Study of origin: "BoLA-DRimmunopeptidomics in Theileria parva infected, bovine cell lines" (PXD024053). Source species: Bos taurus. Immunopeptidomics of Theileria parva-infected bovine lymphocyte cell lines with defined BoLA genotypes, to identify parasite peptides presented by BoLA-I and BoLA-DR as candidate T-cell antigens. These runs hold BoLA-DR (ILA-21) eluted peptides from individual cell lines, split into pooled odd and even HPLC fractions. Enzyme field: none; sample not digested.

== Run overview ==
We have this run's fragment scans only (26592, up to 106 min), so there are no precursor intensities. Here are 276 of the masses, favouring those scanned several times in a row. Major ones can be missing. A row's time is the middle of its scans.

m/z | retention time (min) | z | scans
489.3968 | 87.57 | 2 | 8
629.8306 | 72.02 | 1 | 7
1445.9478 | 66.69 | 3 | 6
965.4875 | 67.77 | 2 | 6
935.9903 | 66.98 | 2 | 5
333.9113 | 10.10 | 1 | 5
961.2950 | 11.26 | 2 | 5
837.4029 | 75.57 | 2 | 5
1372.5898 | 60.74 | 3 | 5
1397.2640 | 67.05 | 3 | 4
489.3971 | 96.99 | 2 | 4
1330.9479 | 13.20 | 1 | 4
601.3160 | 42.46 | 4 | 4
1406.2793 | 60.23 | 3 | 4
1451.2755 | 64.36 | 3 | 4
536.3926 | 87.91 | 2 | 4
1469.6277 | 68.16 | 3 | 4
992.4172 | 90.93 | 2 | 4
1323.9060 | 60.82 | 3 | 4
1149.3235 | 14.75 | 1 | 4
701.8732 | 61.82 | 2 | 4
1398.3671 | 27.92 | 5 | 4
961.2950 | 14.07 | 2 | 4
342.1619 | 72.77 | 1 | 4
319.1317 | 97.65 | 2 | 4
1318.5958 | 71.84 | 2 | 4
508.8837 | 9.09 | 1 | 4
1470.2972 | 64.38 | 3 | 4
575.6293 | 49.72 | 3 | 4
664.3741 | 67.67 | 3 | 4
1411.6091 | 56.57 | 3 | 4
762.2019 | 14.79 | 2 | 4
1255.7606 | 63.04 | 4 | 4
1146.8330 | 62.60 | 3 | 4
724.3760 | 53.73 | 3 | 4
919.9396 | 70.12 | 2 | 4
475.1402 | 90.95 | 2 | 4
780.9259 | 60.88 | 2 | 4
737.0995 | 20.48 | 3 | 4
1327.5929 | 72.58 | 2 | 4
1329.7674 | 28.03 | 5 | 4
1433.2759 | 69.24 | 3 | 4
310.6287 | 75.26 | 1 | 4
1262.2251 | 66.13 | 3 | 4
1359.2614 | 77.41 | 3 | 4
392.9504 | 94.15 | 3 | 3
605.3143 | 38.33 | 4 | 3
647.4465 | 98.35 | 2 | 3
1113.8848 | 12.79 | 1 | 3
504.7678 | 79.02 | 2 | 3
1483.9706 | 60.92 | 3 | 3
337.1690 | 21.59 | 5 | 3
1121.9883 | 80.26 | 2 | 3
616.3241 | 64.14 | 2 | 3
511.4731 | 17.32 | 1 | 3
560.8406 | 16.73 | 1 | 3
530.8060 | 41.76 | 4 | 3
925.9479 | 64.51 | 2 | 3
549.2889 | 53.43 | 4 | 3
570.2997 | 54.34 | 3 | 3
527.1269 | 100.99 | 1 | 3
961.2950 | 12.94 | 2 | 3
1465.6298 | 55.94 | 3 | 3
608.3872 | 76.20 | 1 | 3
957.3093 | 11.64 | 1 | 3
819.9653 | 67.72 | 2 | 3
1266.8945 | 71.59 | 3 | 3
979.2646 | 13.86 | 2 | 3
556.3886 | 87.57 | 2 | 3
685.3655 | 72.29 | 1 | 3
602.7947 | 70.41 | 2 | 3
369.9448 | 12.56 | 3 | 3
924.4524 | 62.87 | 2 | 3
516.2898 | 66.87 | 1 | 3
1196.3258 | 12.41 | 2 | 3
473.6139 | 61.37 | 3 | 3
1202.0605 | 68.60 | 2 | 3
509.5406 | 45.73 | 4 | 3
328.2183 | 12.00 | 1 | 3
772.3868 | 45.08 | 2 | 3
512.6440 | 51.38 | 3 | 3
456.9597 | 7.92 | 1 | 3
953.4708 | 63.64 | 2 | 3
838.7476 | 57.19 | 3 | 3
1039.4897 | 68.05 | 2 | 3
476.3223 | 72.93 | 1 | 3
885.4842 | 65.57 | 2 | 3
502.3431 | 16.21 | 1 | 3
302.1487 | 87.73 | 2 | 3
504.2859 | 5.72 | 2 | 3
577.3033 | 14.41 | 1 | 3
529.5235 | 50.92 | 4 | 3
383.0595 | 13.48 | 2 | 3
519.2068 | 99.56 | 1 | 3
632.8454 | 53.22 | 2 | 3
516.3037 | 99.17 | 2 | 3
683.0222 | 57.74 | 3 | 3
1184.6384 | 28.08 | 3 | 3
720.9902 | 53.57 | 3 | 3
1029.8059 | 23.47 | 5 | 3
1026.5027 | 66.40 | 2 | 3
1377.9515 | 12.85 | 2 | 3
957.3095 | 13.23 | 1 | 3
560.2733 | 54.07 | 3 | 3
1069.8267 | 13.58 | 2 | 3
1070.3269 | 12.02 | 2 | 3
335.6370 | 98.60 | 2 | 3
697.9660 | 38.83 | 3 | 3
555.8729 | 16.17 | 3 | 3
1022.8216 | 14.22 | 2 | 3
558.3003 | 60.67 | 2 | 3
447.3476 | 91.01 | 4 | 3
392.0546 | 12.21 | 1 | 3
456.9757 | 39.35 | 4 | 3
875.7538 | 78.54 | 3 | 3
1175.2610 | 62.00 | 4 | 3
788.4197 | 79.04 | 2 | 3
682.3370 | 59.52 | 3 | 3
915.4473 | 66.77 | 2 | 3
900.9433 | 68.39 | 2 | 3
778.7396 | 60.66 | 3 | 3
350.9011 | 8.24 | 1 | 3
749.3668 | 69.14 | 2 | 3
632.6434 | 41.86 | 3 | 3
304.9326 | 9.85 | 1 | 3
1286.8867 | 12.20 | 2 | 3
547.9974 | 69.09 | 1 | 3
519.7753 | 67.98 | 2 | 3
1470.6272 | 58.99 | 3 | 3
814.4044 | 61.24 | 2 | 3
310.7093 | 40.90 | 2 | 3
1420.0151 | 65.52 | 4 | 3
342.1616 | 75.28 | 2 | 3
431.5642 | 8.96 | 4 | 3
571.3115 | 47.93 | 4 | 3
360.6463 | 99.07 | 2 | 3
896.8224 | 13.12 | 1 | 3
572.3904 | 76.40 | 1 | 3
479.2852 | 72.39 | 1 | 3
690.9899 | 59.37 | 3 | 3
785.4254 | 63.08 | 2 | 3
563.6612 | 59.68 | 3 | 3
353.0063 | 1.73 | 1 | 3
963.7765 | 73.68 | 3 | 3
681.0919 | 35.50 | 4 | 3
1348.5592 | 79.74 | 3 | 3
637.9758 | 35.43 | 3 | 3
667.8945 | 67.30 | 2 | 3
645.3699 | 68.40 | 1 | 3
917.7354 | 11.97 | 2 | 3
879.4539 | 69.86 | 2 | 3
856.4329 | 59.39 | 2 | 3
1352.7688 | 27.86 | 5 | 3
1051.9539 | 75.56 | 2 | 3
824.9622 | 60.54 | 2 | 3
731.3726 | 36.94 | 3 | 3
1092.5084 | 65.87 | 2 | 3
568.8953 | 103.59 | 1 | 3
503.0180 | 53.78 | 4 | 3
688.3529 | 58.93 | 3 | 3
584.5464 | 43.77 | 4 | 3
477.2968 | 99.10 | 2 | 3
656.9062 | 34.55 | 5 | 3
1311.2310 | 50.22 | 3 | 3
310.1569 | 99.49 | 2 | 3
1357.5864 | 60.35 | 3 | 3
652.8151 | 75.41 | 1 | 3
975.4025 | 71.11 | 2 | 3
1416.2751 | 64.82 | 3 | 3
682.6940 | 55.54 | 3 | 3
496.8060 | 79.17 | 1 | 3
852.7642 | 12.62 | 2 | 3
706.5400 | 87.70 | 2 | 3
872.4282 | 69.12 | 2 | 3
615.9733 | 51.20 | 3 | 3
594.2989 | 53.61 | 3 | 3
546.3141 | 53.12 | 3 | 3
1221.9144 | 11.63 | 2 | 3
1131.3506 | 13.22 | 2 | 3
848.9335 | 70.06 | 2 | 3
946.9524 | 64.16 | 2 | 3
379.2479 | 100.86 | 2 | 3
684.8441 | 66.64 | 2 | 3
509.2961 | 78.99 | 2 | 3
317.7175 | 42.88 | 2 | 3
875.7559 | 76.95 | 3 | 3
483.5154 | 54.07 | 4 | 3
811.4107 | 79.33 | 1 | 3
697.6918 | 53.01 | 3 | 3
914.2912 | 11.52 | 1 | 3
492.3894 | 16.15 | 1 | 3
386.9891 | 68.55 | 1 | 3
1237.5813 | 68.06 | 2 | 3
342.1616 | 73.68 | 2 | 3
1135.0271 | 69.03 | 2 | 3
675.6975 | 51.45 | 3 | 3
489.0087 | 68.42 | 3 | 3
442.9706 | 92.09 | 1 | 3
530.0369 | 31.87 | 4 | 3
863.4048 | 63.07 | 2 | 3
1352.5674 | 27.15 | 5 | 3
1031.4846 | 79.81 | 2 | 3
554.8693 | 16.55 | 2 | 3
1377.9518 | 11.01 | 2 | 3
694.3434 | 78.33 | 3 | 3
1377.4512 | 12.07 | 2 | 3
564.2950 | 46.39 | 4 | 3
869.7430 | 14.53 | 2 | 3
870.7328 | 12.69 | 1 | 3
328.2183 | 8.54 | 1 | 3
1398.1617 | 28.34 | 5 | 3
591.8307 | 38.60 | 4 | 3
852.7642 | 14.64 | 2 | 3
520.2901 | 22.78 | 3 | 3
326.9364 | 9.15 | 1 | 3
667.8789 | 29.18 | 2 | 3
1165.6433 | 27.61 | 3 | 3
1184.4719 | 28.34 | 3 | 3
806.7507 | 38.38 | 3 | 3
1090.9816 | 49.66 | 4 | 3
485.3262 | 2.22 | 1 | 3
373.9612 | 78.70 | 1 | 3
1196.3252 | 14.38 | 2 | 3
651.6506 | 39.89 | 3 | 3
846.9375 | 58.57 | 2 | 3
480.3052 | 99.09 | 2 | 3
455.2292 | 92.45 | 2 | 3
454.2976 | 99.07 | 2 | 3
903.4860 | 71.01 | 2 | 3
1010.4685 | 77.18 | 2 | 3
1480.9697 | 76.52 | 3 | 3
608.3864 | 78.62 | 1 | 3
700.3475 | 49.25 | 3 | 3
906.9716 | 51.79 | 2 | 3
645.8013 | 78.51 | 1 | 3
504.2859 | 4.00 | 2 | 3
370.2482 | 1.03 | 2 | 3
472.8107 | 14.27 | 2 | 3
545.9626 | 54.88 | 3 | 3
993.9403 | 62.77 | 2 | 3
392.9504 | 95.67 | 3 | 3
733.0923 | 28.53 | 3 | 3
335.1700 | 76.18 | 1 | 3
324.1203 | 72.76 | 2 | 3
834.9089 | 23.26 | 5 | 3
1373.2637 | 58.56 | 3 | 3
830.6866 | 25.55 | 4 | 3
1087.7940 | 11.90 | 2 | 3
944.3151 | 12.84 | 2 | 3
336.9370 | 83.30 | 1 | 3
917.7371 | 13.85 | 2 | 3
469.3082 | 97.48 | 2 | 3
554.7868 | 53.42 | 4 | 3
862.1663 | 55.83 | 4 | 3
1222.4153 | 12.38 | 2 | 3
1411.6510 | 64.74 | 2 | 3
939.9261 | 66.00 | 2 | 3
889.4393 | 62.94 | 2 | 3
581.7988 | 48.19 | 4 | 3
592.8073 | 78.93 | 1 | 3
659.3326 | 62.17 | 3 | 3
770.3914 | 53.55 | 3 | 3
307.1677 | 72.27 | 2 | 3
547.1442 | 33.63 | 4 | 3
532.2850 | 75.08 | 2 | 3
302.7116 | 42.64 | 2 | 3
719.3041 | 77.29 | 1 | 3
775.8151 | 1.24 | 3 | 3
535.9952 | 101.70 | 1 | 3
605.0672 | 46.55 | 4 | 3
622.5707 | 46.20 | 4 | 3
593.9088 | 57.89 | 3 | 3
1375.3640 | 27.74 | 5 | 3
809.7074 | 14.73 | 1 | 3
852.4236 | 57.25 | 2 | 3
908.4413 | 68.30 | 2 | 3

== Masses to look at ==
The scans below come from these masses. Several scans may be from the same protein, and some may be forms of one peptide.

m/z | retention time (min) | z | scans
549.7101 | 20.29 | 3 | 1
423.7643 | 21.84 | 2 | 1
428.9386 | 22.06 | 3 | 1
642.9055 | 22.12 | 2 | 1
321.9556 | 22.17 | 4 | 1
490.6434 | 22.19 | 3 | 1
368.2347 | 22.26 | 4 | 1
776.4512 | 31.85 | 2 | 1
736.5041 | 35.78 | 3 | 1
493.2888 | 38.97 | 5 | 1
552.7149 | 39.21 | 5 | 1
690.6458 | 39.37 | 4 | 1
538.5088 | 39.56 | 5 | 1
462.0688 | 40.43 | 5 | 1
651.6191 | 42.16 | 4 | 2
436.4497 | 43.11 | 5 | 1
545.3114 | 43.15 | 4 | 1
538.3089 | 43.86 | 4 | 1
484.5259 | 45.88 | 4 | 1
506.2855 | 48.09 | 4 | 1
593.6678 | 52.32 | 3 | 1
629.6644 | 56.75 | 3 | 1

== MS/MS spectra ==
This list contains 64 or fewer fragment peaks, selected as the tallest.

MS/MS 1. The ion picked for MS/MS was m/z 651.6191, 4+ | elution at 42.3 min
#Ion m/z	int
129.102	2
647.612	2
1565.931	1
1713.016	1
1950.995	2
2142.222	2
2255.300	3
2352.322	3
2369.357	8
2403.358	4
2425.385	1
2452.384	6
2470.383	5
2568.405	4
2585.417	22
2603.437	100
Fragment assignments: 2403.36 y20; 1565.93 b13; 1713.02 b14; 2142.22 b18; 2255.30 b19; 2369.36 b20; 2470.38 b21; 2352.32 b20-NH3; 2452.38 b21-H2O; 2603.44 prec
Ranking:
#1 AEPRKSRRKLMVIFSKVDLNTD, probability 0.90
Source protein: 45 kDa calcium-binding protein (SDF4, Q3ZBZ1)

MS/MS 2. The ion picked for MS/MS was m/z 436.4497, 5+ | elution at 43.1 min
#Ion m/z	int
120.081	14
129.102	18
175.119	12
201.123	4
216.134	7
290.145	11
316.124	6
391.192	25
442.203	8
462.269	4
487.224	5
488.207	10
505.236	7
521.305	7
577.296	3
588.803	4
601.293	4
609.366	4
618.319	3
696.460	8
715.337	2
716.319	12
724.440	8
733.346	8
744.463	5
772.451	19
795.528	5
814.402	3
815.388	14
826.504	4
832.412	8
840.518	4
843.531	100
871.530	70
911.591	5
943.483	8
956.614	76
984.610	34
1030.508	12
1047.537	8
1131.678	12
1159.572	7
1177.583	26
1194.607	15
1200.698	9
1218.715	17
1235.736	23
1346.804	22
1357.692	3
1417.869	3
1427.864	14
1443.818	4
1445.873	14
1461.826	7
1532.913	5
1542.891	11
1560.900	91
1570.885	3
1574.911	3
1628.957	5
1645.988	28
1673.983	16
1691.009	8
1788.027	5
Fragment assignments: 175.12 y1; 290.15 y2; 391.19 y3; 505.24 y4; 618.32 y5; 733.35 y6; 832.41 y7; 1047.54 y9; 1194.61 y10; 772.45 b6; 871.53 b7; 984.61 b8; 1131.68 b9; 1218.72 b10; 1346.80 b11; 1445.87 b12; 1560.90 b13; 1673.98 b14; 1788.03 b15; 487.22 y4-H2O; 488.21 y4-NH3; 601.29 y5-NH3; 715.34 y6-H2O; 716.32 y6-NH3; 814.40 y7-H2O; 815.39 y7-NH3; 943.48 y8-NH3; 1030.51 y9-NH3; 1177.58 y10-NH3; 588.80 y10-H2O²⁺; 1200.70 b10-H2O; 1427.86 b12-H2O; 1542.89 b13-H2O; 744.46 a6; 843.53 a7; 956.61 a8; 1417.87 a12; 1532.91 a13; 1645.99 a14; 216.13 int(SK); 462.27 int(FSKV); 120.08 F immonium
Ranking:
#1 SRRKLMVIFSKVDLNTDR, probability 0.99
Source protein: 45 kDa calcium-binding protein (SDF4, Q3ZBZ1)

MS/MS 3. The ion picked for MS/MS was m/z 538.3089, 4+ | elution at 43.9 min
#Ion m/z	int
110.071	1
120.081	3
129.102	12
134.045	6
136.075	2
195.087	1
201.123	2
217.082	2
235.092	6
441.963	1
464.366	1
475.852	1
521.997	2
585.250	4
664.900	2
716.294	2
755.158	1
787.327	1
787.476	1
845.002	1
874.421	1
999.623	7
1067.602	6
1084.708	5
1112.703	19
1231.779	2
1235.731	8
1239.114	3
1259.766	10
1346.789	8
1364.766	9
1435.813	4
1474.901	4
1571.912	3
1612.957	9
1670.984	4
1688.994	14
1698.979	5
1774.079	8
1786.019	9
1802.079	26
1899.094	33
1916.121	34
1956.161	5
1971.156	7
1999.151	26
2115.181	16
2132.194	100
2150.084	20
Compared with scan 1, this peptide measures about 453.24 Da lighter. Shifted by that mass: scan 1's b13 to 1112.70 (b9 here), b14 to 1259.77 (b10 here), b18 to 1688.99 (b14 here), b19 to 1802.08 (b15 here), b20 to 1916.12 (b16 here).
Fragment assignments: 134.05 y1; 235.09 y2; 999.62 b8; 1112.70 b9; 1259.77 b10; 1474.90 b12; 1688.99 b14; 845.00 b14²⁺; 1802.08 b15; 1916.12 b16; 217.08 y2-H2O; 874.42 y8-NH3; 664.90 b11-H2O²⁺; 1670.98 b14-H2O; 1899.09 b16-NH3; 1999.15 b17-H2O; 1084.71 a9; 1231.78 a10; 1774.08 a15; 120.08 F immonium
Ranking:
#1 KSRRKLMVIFSKVDLNTD, probability 0.99
Source protein: 45 kDa calcium-binding protein (SDF4, Q3ZBZ1)

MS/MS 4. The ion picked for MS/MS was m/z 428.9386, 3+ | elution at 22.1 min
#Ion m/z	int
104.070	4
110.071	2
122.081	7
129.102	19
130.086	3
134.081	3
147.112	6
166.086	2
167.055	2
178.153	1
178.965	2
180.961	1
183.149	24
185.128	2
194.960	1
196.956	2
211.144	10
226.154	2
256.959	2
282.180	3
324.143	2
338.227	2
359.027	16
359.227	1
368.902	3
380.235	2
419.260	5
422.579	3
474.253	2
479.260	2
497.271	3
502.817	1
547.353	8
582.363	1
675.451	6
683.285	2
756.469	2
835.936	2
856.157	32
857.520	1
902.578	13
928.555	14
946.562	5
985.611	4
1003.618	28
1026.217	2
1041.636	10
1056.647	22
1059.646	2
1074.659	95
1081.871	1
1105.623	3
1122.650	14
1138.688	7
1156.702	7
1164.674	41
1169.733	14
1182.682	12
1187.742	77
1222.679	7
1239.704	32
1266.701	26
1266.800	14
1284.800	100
Fragment assignments: 147.11 y1; 419.26 y4; 547.35 y5; 675.45 y6; 338.23 y6²⁺; 902.58 y9; 1003.62 y10; 1074.66 y11; 1187.74 y12; 211.14 b2; 282.18 b3; 497.27 b6; 1138.69 b12; 129.10 y1-H2O; 130.09 y1-NH3; 985.61 y10-H2O; 1056.65 y11-H2O; 1169.73 y12-H2O; 479.26 b6-H2O; 183.15 a2; 1284.80 prec; 185.13 int(LA)
Ranking:
#1 PLATGGIKKSGKK, probability 0.99
Source protein: Translation machinery-associated protein 7 (TMA7, A1A4Q4)

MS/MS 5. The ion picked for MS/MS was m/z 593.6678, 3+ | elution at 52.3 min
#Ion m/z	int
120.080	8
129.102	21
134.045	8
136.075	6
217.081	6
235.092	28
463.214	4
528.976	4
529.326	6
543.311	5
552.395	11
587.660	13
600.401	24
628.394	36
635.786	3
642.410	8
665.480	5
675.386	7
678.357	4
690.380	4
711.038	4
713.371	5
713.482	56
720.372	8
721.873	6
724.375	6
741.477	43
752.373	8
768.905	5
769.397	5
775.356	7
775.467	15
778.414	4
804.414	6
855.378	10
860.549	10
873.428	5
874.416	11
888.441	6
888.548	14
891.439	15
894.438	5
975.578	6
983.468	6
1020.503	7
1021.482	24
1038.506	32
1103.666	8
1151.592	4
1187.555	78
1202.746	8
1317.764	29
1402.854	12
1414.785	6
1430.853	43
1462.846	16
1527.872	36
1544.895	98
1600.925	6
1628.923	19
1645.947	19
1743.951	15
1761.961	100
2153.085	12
Relative to scan 3, this peptide measures about 371.22 Da lighter. Shared peaks include that scan's y1 and y2. Shifted by that mass: scan 3's b8 to 628.39 (b5 here), b9 to 741.48 (b6 here), b10 to 888.55 (b7 here), b12 to 1103.67 (b9 here), b14 to 1317.76 (b11 here).
Fragment assignments: 134.05 y1; 235.09 y2; 804.41 y7; 891.44 y8; 1038.51 y9; 1151.59 y10; 529.33 b4; 628.39 b5; 741.48 b6; 888.55 b7; 975.58 b8; 1103.67 b9; 1202.75 b10; 1317.76 b11; 1430.85 b12; 1544.90 b13; 1645.95 b14; 217.08 y2-H2O; 873.43 y8-H2O; 874.42 y8-NH3; 1020.50 y9-H2O; 1021.48 y9-NH3; 1527.87 b13-NH3; 1628.92 b14-NH3; 600.40 a5; 713.48 a6; 860.55 a7; 1402.85 a12; 587.66 prec-H2O³⁺; 120.08 F immonium
Ranking:
#1 RKLMVIFSKVDLNTD, probability 0.99
Source protein: 45 kDa calcium-binding protein (SDF4, Q3ZBZ1)

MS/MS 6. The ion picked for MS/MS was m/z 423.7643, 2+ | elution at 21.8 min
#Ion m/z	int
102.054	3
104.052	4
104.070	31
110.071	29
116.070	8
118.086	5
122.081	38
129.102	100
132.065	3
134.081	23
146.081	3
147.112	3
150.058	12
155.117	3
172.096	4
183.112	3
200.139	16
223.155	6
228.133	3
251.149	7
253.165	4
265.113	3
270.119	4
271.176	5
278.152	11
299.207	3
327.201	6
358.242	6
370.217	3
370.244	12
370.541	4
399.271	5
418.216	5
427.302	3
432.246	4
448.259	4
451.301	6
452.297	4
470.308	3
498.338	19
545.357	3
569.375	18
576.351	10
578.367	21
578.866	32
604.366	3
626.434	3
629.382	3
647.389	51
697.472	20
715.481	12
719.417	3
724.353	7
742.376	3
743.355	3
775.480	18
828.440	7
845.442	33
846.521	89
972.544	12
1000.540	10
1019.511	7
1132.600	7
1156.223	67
Fragment assignments: 150.06 y1; 278.15 y2; 448.26 y4; 576.35 y5; 647.39 y6; 775.48 y7; 200.14 b2; 271.18 b3; 399.27 b4; 470.31 b5; 569.38 b6; 697.47 b7; 183.11 b2-NH3; 253.17 b3-H2O; 452.30 b5-H2O; 846.52 prec; 299.21 int(KAV); 370.24 int(AKAV); 427.30 int(KAVK); 104.05 M immonium
Ranking:
#1 AKAKAVKM, probability 0.99
Source protein: Oxysterol-binding protein (OSBP, E1BPW1)

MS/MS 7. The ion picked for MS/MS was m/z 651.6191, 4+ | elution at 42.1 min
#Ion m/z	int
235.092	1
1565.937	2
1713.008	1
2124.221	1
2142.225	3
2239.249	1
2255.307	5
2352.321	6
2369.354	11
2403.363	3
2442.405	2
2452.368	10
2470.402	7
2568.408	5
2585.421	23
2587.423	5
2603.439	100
The same precursor as scan 1 and at about the same time. The peaks in common include scan 1's b13, b14, b18, b19, b20, b21 and y20.
Fragment assignments: 235.09 y2; 2403.36 y20; 1565.94 b13; 1713.01 b14; 2142.23 b18; 2255.31 b19; 2369.35 b20; 2470.40 b21; 2124.22 b18-H2O; 2352.32 b20-NH3; 2442.41 a21; 2603.44 prec
Ranking:
#1 AEPRKSRRKLMVIFSKVDLNTD, probability 0.90
Source protein: 45 kDa calcium-binding protein (SDF4, Q3ZBZ1)

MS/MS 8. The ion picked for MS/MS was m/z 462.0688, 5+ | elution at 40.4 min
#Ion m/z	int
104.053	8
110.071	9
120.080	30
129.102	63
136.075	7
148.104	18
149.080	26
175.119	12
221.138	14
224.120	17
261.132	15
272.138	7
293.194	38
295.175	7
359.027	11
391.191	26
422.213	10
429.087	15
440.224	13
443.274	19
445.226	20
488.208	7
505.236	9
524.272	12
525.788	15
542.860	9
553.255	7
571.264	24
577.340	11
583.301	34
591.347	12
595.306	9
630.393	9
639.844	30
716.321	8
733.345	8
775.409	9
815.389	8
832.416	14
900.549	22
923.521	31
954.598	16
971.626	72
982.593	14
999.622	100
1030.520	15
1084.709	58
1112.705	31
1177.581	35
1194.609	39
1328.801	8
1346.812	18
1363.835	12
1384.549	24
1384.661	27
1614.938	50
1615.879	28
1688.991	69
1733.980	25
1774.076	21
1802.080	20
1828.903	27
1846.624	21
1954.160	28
Compared with scan 2, the neutral mass is about 128.10 Da heavier. Shared peaks include that scan's y1, y3, y4, y6, y7 and y10. Moved by the same mass: scan 2's b6 to 900.55 (b7 here), b7 to 999.62 (b8 here), b8 to 1112.71 (b9 here), b10 to 1346.81 (b11 here), b13 to 1688.99 (b14 here).
Fragment assignments: 175.12 y1; 391.19 y3; 505.24 y4; 733.35 y6; 832.42 y7; 524.27 y9²⁺; 1194.61 y10; 900.55 b7; 999.62 b8; 1112.71 b9; 630.39 b10²⁺; 1346.81 b11; 1688.99 b14; 1802.08 b15; 272.14 y2-H2O; 488.21 y4-NH3; 716.32 y6-NH3; 815.39 y7-NH3; 1030.52 y9-NH3; 1177.58 y10-NH3; 982.59 b8-NH3; 1328.80 b11-H2O; 971.63 a8; 1084.71 a9; 1774.08 a15; 104.05 M immonium; 120.08 F immonium
Ranking:
#1 KSRRKLMVIFSKVDLNTDR, probability 0.99
Source protein: 45 kDa calcium-binding protein (SDF4, Q3ZBZ1)

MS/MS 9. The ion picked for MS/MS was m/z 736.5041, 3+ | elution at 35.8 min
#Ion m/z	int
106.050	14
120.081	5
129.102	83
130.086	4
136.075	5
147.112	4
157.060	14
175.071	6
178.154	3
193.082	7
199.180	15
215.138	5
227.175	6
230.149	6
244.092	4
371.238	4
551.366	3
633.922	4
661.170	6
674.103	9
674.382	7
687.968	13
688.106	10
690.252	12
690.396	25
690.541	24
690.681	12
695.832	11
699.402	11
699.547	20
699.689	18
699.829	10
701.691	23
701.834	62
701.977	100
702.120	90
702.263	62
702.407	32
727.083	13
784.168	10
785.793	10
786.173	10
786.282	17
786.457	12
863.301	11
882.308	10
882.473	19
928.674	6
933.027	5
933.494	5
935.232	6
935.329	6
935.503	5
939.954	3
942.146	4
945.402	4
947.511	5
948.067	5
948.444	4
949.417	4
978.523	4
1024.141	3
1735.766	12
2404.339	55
Fragment assignments: -
Ranking: no peptide assigned

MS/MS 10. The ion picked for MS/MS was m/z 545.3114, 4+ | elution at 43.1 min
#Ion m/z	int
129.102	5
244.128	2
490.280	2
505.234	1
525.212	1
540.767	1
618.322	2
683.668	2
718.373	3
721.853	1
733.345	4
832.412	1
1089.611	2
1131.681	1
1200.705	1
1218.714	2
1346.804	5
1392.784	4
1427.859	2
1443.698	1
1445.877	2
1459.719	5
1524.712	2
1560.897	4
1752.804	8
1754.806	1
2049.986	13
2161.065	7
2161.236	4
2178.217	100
Same neutral mass as scan 2, at another charge and at about the same time. Recurring here: that scan's b10, b11, b12, b13, y4, y5, y6 and y7.
Fragment assignments: 505.23 y4; 618.32 y5; 733.35 y6; 832.41 y7; 1131.68 b9; 1218.71 b10; 1346.80 b11; 1445.88 b12; 1560.90 b13; 1200.71 b10-H2O; 1427.86 b12-H2O; 1089.61 prec²⁺; 2178.22 prec
Ranking:
#1 SRRKLMVIFSKVDLNTDR, probability 0.90
Source protein: 45 kDa calcium-binding protein (SDF4, Q3ZBZ1)

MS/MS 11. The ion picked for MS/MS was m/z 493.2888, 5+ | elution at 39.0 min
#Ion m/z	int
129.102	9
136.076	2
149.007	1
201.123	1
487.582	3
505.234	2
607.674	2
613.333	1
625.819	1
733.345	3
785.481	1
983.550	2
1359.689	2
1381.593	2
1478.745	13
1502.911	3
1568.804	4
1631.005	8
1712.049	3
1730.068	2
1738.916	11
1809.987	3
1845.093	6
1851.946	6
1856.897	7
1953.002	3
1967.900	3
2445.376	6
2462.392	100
Against scan 8, the neutral mass is about 156.10 Da heavier. The peaks in common include that scan's y4 and y6. Shifted by that mass: scan 8's b11 to 1502.91 (b12 here), b14 to 1845.09 (b15 here).
Fragment assignments: 505.23 y4; 733.35 y6; 1502.91 b12; 1631.01 b13; 1730.07 b14; 1845.09 b15; 1712.05 b14-H2O; 2462.39 prec
Ranking:
#1 RKSRRKLMVIFSKVDLNTDR, probability 0.90
Source protein: 45 kDa calcium-binding protein (SDF4, Q3ZBZ1)

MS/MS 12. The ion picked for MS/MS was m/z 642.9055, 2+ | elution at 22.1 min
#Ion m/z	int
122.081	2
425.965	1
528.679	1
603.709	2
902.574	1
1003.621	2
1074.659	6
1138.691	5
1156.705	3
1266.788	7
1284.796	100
Same neutral mass as scan 4, at another charge and at about the same time. Shared peaks include that scan's b12, y9, y10 and y11.
Fragment assignments: 902.57 y9; 1003.62 y10; 1074.66 y11; 1138.69 b12; 1284.80 prec
Ranking:
#1 PLATGGIKKSGKK, probability 0.90
Source protein: Translation machinery-associated protein 7 (TMA7, A1A4Q4)

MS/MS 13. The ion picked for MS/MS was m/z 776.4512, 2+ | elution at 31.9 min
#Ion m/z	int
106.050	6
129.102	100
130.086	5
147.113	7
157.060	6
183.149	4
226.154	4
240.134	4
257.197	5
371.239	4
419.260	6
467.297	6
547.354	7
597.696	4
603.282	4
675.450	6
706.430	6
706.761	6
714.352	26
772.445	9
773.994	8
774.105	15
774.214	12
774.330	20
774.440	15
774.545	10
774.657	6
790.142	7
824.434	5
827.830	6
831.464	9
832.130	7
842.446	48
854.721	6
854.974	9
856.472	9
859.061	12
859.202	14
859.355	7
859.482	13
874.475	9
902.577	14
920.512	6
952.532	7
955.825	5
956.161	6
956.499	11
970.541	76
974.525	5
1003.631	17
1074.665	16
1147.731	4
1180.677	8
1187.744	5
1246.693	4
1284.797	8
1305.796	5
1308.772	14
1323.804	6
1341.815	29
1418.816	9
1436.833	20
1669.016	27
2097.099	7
Fragment assignments: 714.35 b7; 842.45 b8; 970.54 b9; 1180.68 b11; 1308.77 b12; 1436.83 b13; 467.30 y4-H2O; 824.43 b8-H2O; 952.53 b9-H2O; 1418.82 b13-H2O; 371.24 int(GGKK)
Ranking:
#1 [Acetyl]-SGREGGKKKPLKQP, probability 0.90
Source protein: Translation machinery-associated protein 7 (TMA7, A1A4Q4)

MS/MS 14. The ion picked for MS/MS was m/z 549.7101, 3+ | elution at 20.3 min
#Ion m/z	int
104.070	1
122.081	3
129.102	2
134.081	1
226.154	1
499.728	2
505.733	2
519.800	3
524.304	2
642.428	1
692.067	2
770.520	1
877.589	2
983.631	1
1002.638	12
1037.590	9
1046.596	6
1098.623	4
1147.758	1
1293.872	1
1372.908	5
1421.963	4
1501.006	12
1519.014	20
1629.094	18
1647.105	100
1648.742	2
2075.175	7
Fragment assignments: 642.43 y6; 770.52 y7; 1293.87 y12; 1421.96 y13; 1519.01 y14; 226.15 b2; 877.59 b8; 1147.76 b11; 1372.91 b13; 1501.01 b14; 129.10 y1-H2O; 1647.11 prec
Ranking:
#1 KPKVAKPKKAAPKKK, probability 0.99
Source protein: Histone H1.2 (H1-2, P02253)

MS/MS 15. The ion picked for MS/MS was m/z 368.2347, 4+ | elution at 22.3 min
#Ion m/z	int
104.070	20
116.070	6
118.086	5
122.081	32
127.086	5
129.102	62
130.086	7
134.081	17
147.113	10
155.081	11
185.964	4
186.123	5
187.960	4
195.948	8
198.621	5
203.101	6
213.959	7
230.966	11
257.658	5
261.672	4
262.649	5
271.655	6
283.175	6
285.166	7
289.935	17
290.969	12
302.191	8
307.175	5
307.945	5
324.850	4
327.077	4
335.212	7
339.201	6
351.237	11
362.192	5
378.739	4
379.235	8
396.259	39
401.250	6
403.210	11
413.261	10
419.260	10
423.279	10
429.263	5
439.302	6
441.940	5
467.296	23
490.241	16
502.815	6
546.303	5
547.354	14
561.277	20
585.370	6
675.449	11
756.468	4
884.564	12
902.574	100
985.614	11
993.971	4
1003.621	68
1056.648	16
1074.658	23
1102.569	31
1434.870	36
Relative to scan 12, the neutral mass is about 185.11 Da heavier. Shared peaks include that scan's y9, y10 and y11.
Fragment assignments: 147.11 y1; 419.26 y4; 547.35 y5; 675.45 y6; 423.28 y8²⁺; 902.57 y9; 1003.62 y10; 335.21 y10³⁺; 1074.66 y11; 186.12 b2; 283.18 b3; 396.26 b4; 467.30 b5; 441.94 b14³⁺; 129.10 y1-H2O; 130.09 y1-NH3; 401.25 y4-H2O; 884.56 y9-H2O; 985.61 y10-H2O; 1056.65 y11-H2O; 585.37 y12-H2O²⁺; 379.24 b4-NH3; 439.30 a5; 127.09 int(GP-CO); 155.08 int(GP); 339.20 int(GPLA)
Ranking:
#1 KGPLATGGIKKSGKK, probability 0.99
Source protein: Translation machinery-associated protein 7 (TMA7, A1A4Q4)

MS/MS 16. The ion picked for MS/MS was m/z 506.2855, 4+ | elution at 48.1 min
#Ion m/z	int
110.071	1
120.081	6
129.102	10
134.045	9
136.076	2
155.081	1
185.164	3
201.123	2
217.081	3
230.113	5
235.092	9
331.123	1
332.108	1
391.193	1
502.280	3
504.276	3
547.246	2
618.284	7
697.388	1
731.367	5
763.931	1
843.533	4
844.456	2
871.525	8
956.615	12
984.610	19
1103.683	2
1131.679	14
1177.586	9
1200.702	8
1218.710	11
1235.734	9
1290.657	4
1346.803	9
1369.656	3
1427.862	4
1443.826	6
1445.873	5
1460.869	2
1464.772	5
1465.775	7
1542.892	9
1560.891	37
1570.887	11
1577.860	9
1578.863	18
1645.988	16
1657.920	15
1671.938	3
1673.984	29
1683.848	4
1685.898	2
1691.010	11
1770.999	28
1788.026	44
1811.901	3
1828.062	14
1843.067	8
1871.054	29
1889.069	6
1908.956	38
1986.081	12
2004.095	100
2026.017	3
Compared with scan 3, the neutral mass is about 128.09 Da lighter. Recurring here: that scan's y1 and y2. Moved by the same mass: scan 3's b8 to 871.53 (b7 here), b9 to 984.61 (b8 here), b10 to 1131.68 (b9 here), b12 to 1346.80 (b11 here), b14 to 1560.89 (b13 here).
Fragment assignments: 134.05 y1; 235.09 y2; 871.53 b7; 984.61 b8; 1131.68 b9; 1218.71 b10; 1346.80 b11; 1445.87 b12; 1560.89 b13; 1673.98 b14; 1788.03 b15; 1889.07 b16; 217.08 y2-H2O; 331.12 y3-H2O; 332.11 y3-NH3; 1200.70 b10-H2O; 1427.86 b12-H2O; 1542.89 b13-H2O; 1771.00 b15-NH3; 1871.05 b16-H2O; 843.53 a7; 956.62 a8; 1103.68 a9; 1645.99 a14; 120.08 F immonium
Ranking:
#1 SRRKLMVIFSKVDLNTD, probability 0.99
Source protein: 45 kDa calcium-binding protein (SDF4, Q3ZBZ1)
Probable co-eluting peptide: KDKAQSVYQELLAQEDR, 4+, precursor 506.01. Ions: 547.25 y4; 618.28 y5; 731.37 y6; 1177.59 b10; 1290.66 b11

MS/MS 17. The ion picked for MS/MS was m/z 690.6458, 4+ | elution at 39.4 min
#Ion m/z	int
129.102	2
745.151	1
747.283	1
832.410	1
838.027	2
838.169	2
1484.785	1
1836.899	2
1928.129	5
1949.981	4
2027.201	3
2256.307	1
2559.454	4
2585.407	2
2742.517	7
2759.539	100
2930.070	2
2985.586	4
Against scan 10, this peptide measures about 581.34 Da heavier. Recurring here: scan 10's y7. Moved by the same mass: scan 10's b11 to 1928.13 (b16 here), b12 to 2027.20 (b17 here).
Fragment assignments: 832.41 y7; 2559.45 y21; 1928.13 b16; 2027.20 b17; 2585.41 b22; 2759.54 prec
Ranking:
#1 AEPRKSRRKLMVIFSKVDLNTDR, probability 0.60
#2 another sequence or form, probability 0.40
Source protein: 45 kDa calcium-binding protein (SDF4, Q3ZBZ1), if the peptide is right

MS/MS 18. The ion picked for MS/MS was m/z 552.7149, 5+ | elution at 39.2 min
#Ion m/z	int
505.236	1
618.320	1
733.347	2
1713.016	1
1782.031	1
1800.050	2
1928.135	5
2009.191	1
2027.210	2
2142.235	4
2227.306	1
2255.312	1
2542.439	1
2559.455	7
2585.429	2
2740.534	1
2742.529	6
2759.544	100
Against scan 1, the neutral mass is about 156.09 Da heavier. The peaks in common include that scan's b14, b18 and b19. Shifted by that mass: that scan's y20 to 2559.46 (y21 here).
Fragment assignments: 505.24 y4; 618.32 y5; 733.35 y6; 2559.46 y21; 1713.02 b14; 1800.05 b15; 1928.14 b16; 2027.21 b17; 2142.24 b18; 2255.31 b19; 2585.43 b22; 2542.44 y21-NH3; 1782.03 b15-H2O; 2009.19 b17-H2O; 2759.54 prec
Ranking:
#1 AEPRKSRRKLMVIFSKVDLNTDR, probability 0.90
Source protein: 45 kDa calcium-binding protein (SDF4, Q3ZBZ1)

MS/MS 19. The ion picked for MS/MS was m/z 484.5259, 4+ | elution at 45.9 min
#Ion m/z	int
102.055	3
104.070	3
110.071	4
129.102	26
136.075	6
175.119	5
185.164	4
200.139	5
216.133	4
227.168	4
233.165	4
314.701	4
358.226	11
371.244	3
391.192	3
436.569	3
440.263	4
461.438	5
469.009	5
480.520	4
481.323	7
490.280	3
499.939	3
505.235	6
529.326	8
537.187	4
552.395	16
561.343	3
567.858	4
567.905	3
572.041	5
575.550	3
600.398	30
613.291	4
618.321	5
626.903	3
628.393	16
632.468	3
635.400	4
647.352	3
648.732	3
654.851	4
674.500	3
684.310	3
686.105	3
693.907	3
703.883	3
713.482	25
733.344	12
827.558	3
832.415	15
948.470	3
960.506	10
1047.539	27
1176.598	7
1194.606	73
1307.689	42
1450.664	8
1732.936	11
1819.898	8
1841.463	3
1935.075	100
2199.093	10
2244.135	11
Against scan 5, the neutral mass is about 156.09 Da heavier. The peaks in common include that scan's b4 and b5. Shifted by that mass: scan 5's y2 to 391.19 (y3 here), y7 to 960.51 (y8 here), y8 to 1047.54 (y9 here), y9 to 1194.61 (y10 here), y10 to 1307.69 (y11 here).
Fragment assignments: 175.12 y1; 391.19 y3; 505.24 y4; 618.32 y5; 733.34 y6; 832.42 y7; 960.51 y8; 1047.54 y9; 1194.61 y10; 1307.69 y11; 436.57 y11³⁺; 703.88 y12²⁺; 529.33 b4; 628.39 b5; 314.70 b5²⁺; 371.24 b6²⁺; 1176.60 y10-H2O; 600.40 a5; 1935.08 prec
Ranking:
#1 RKLMVIFSKVDLNTDR, probability 0.99
Source protein: 45 kDa calcium-binding protein (SDF4, Q3ZBZ1)

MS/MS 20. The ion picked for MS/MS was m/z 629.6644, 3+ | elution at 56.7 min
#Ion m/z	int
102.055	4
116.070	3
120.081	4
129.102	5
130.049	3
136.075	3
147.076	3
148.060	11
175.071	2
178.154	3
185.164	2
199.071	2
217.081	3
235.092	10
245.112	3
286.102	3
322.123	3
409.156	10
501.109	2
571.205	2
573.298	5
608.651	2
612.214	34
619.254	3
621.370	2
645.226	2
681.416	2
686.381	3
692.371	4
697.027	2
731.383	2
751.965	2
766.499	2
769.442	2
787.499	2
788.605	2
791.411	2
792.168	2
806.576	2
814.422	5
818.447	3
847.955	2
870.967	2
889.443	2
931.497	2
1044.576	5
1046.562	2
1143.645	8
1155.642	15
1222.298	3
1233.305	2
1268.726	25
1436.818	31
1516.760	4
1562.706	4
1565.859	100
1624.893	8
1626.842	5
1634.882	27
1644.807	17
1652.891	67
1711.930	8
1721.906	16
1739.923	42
Fragment assignments: 148.06 y1; 235.09 y2; 322.12 y3; 619.25 y6; 573.30 b5; 686.38 b6; 1155.64 b10; 1268.73 b11; 1436.82 b13; 1565.86 b14; 1652.89 b15; 1739.92 b16; 130.05 y1-H2O; 217.08 y2-H2O; 1634.88 b15-H2O; 1721.91 b16-H2O; 1624.89 a15; 1711.93 a16; 147.08 int(SS-CO); 175.07 int(SS); 102.06 E immonium
Ranking:
#1 RSLSELEALRLPAESSE, probability 0.99
Source protein: Oxysterol-binding protein (OSBP, E1BPW1)

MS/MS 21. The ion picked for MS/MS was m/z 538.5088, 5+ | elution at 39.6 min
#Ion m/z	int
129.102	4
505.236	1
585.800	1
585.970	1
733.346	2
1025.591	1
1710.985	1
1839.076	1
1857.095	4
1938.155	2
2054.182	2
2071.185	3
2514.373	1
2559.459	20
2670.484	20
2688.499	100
Relative to scan 18, the neutral mass is about 71.03 Da lighter. The peaks in common include scan 18's y4, y6 and y21. Shifted by that mass: scan 18's b16 to 1857.10 (b15 here), b18 to 2071.19 (b17 here), b22 to 2514.37 (b21 here).
Fragment assignments: 505.24 y4; 733.35 y6; 2559.46 y21; 1857.10 b15; 2071.19 b17; 2514.37 b21; 1710.99 b14-H2O; 1839.08 b15-H2O; 1938.16 b16-H2O; 2054.18 b17-NH3; 2688.50 prec
Ranking:
#1 EPRKSRRKLMVIFSKVDLNTDR, probability 0.90
Source protein: 45 kDa calcium-binding protein (SDF4, Q3ZBZ1)

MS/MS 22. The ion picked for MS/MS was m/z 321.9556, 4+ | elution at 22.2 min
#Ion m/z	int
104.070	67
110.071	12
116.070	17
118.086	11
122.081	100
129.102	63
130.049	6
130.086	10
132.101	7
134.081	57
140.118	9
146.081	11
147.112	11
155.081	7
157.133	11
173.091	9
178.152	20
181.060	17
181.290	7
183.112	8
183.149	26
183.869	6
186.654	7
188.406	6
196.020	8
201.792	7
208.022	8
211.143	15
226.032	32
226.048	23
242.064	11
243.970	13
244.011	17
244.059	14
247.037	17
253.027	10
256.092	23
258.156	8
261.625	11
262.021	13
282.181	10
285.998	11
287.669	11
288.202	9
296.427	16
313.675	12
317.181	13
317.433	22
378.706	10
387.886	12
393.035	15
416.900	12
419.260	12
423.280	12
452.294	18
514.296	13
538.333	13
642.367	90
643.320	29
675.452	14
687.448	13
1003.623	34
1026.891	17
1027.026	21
The same neutral mass as scan 4, in a different charge state and at about the same time. Recurring here: scan 4's b2, b3, y1, y4, y6 and y10.
Fragment assignments: 147.11 y1; 419.26 y4; 675.45 y6; 423.28 y8²⁺; 1003.62 y10; 211.14 b2; 282.18 b3; 129.10 y1-H2O; 130.09 y1-NH3; 183.15 a2
Ranking:
#1 PLATGGIKKSGKK, probability 0.90
Source protein: Translation machinery-associated protein 7 (TMA7, A1A4Q4)

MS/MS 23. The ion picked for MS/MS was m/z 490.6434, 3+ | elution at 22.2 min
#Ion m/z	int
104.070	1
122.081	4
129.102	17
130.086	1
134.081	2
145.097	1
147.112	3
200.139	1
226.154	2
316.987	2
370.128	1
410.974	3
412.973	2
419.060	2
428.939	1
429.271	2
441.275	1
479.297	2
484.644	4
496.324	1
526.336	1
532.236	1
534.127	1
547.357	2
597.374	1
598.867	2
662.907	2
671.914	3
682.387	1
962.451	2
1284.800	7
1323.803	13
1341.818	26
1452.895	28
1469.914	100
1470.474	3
Against scan 4, this peptide measures about 185.11 Da heavier. The peaks in common include scan 4's y1 and y5. Shifted by that mass: that scan's b6 to 682.39 (b8 here), b12 to 1323.80 (b14 here).
Fragment assignments: 147.11 y1; 547.36 y5; 1284.80 y13; 428.94 y13³⁺; 1341.82 y14; 682.39 b8; 526.34 b11²⁺; 1323.80 b14; 129.10 y1-H2O; 130.09 y1-NH3; 662.91 y14-NH3²⁺; 484.64 prec-H2O³⁺; 1469.91 prec
Ranking:
#1 KGPLATGGIKKSGKK, probability 0.90
Source protein: Translation machinery-associated protein 7 (TMA7, A1A4Q4)

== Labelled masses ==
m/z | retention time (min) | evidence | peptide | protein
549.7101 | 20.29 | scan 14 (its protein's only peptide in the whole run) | KPKVAKPKKAAPKKK | H1-2 (rests on one peptide)
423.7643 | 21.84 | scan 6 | AKAKAVKM | OSBP
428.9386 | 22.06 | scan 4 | PLATGGIKKSGKK | TMA7
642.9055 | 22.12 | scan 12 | PLATGGIKKSGKK | TMA7
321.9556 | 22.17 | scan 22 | PLATGGIKKSGKK | TMA7
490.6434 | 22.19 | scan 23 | KGPLATGGIKKSGKK | TMA7
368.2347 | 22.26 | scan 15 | KGPLATGGIKKSGKK | TMA7
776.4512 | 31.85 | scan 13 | [Acetyl]-SGREGGKKKPLKQP | TMA7
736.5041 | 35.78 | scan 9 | unlabelled | -
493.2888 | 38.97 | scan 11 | RKSRRKLMVIFSKVDLNTDR | SDF4
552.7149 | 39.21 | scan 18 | AEPRKSRRKLMVIFSKVDLNTDR | SDF4
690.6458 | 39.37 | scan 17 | AEPRKSRRKLMVIFSKVDLNTDR (uncertain) | SDF4, if the peptide is right
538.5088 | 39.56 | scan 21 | EPRKSRRKLMVIFSKVDLNTDR | SDF4
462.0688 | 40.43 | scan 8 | KSRRKLMVIFSKVDLNTDR | SDF4
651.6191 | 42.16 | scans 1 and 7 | AEPRKSRRKLMVIFSKVDLNTD | SDF4
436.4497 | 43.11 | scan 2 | SRRKLMVIFSKVDLNTDR | SDF4
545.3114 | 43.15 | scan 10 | SRRKLMVIFSKVDLNTDR | SDF4
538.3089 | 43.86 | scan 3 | KSRRKLMVIFSKVDLNTD | SDF4
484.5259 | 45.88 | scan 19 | RKLMVIFSKVDLNTDR | SDF4
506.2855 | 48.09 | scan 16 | SRRKLMVIFSKVDLNTD | SDF4
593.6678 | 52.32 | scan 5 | RKLMVIFSKVDLNTD | SDF4
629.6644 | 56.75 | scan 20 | RSLSELEALRLPAESSE | OSBP

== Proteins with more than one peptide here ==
- Scans 1, 2, 3, 5, 7, 8, 10, 11, 16, 18, 19 and 21: 10 peptides of 45 kDa calcium-binding protein (SDF4, Q3ZBZ1). These scans cover residues 87-109 of its 355 residues. Scan 17 may belong here too.
- Scans 4, 12, 13, 15, 22 and 23: 3 peptides of Translation machinery-associated protein 7 (TMA7, A1A4Q4). These scans cover residues 2-15 and 50-64 of its 64 residues.
- Scans 6 and 20: 2 peptides of Oxysterol-binding protein (OSBP, E1BPW1). These scans cover residues 181-188 and 239-255 of its 808 residues.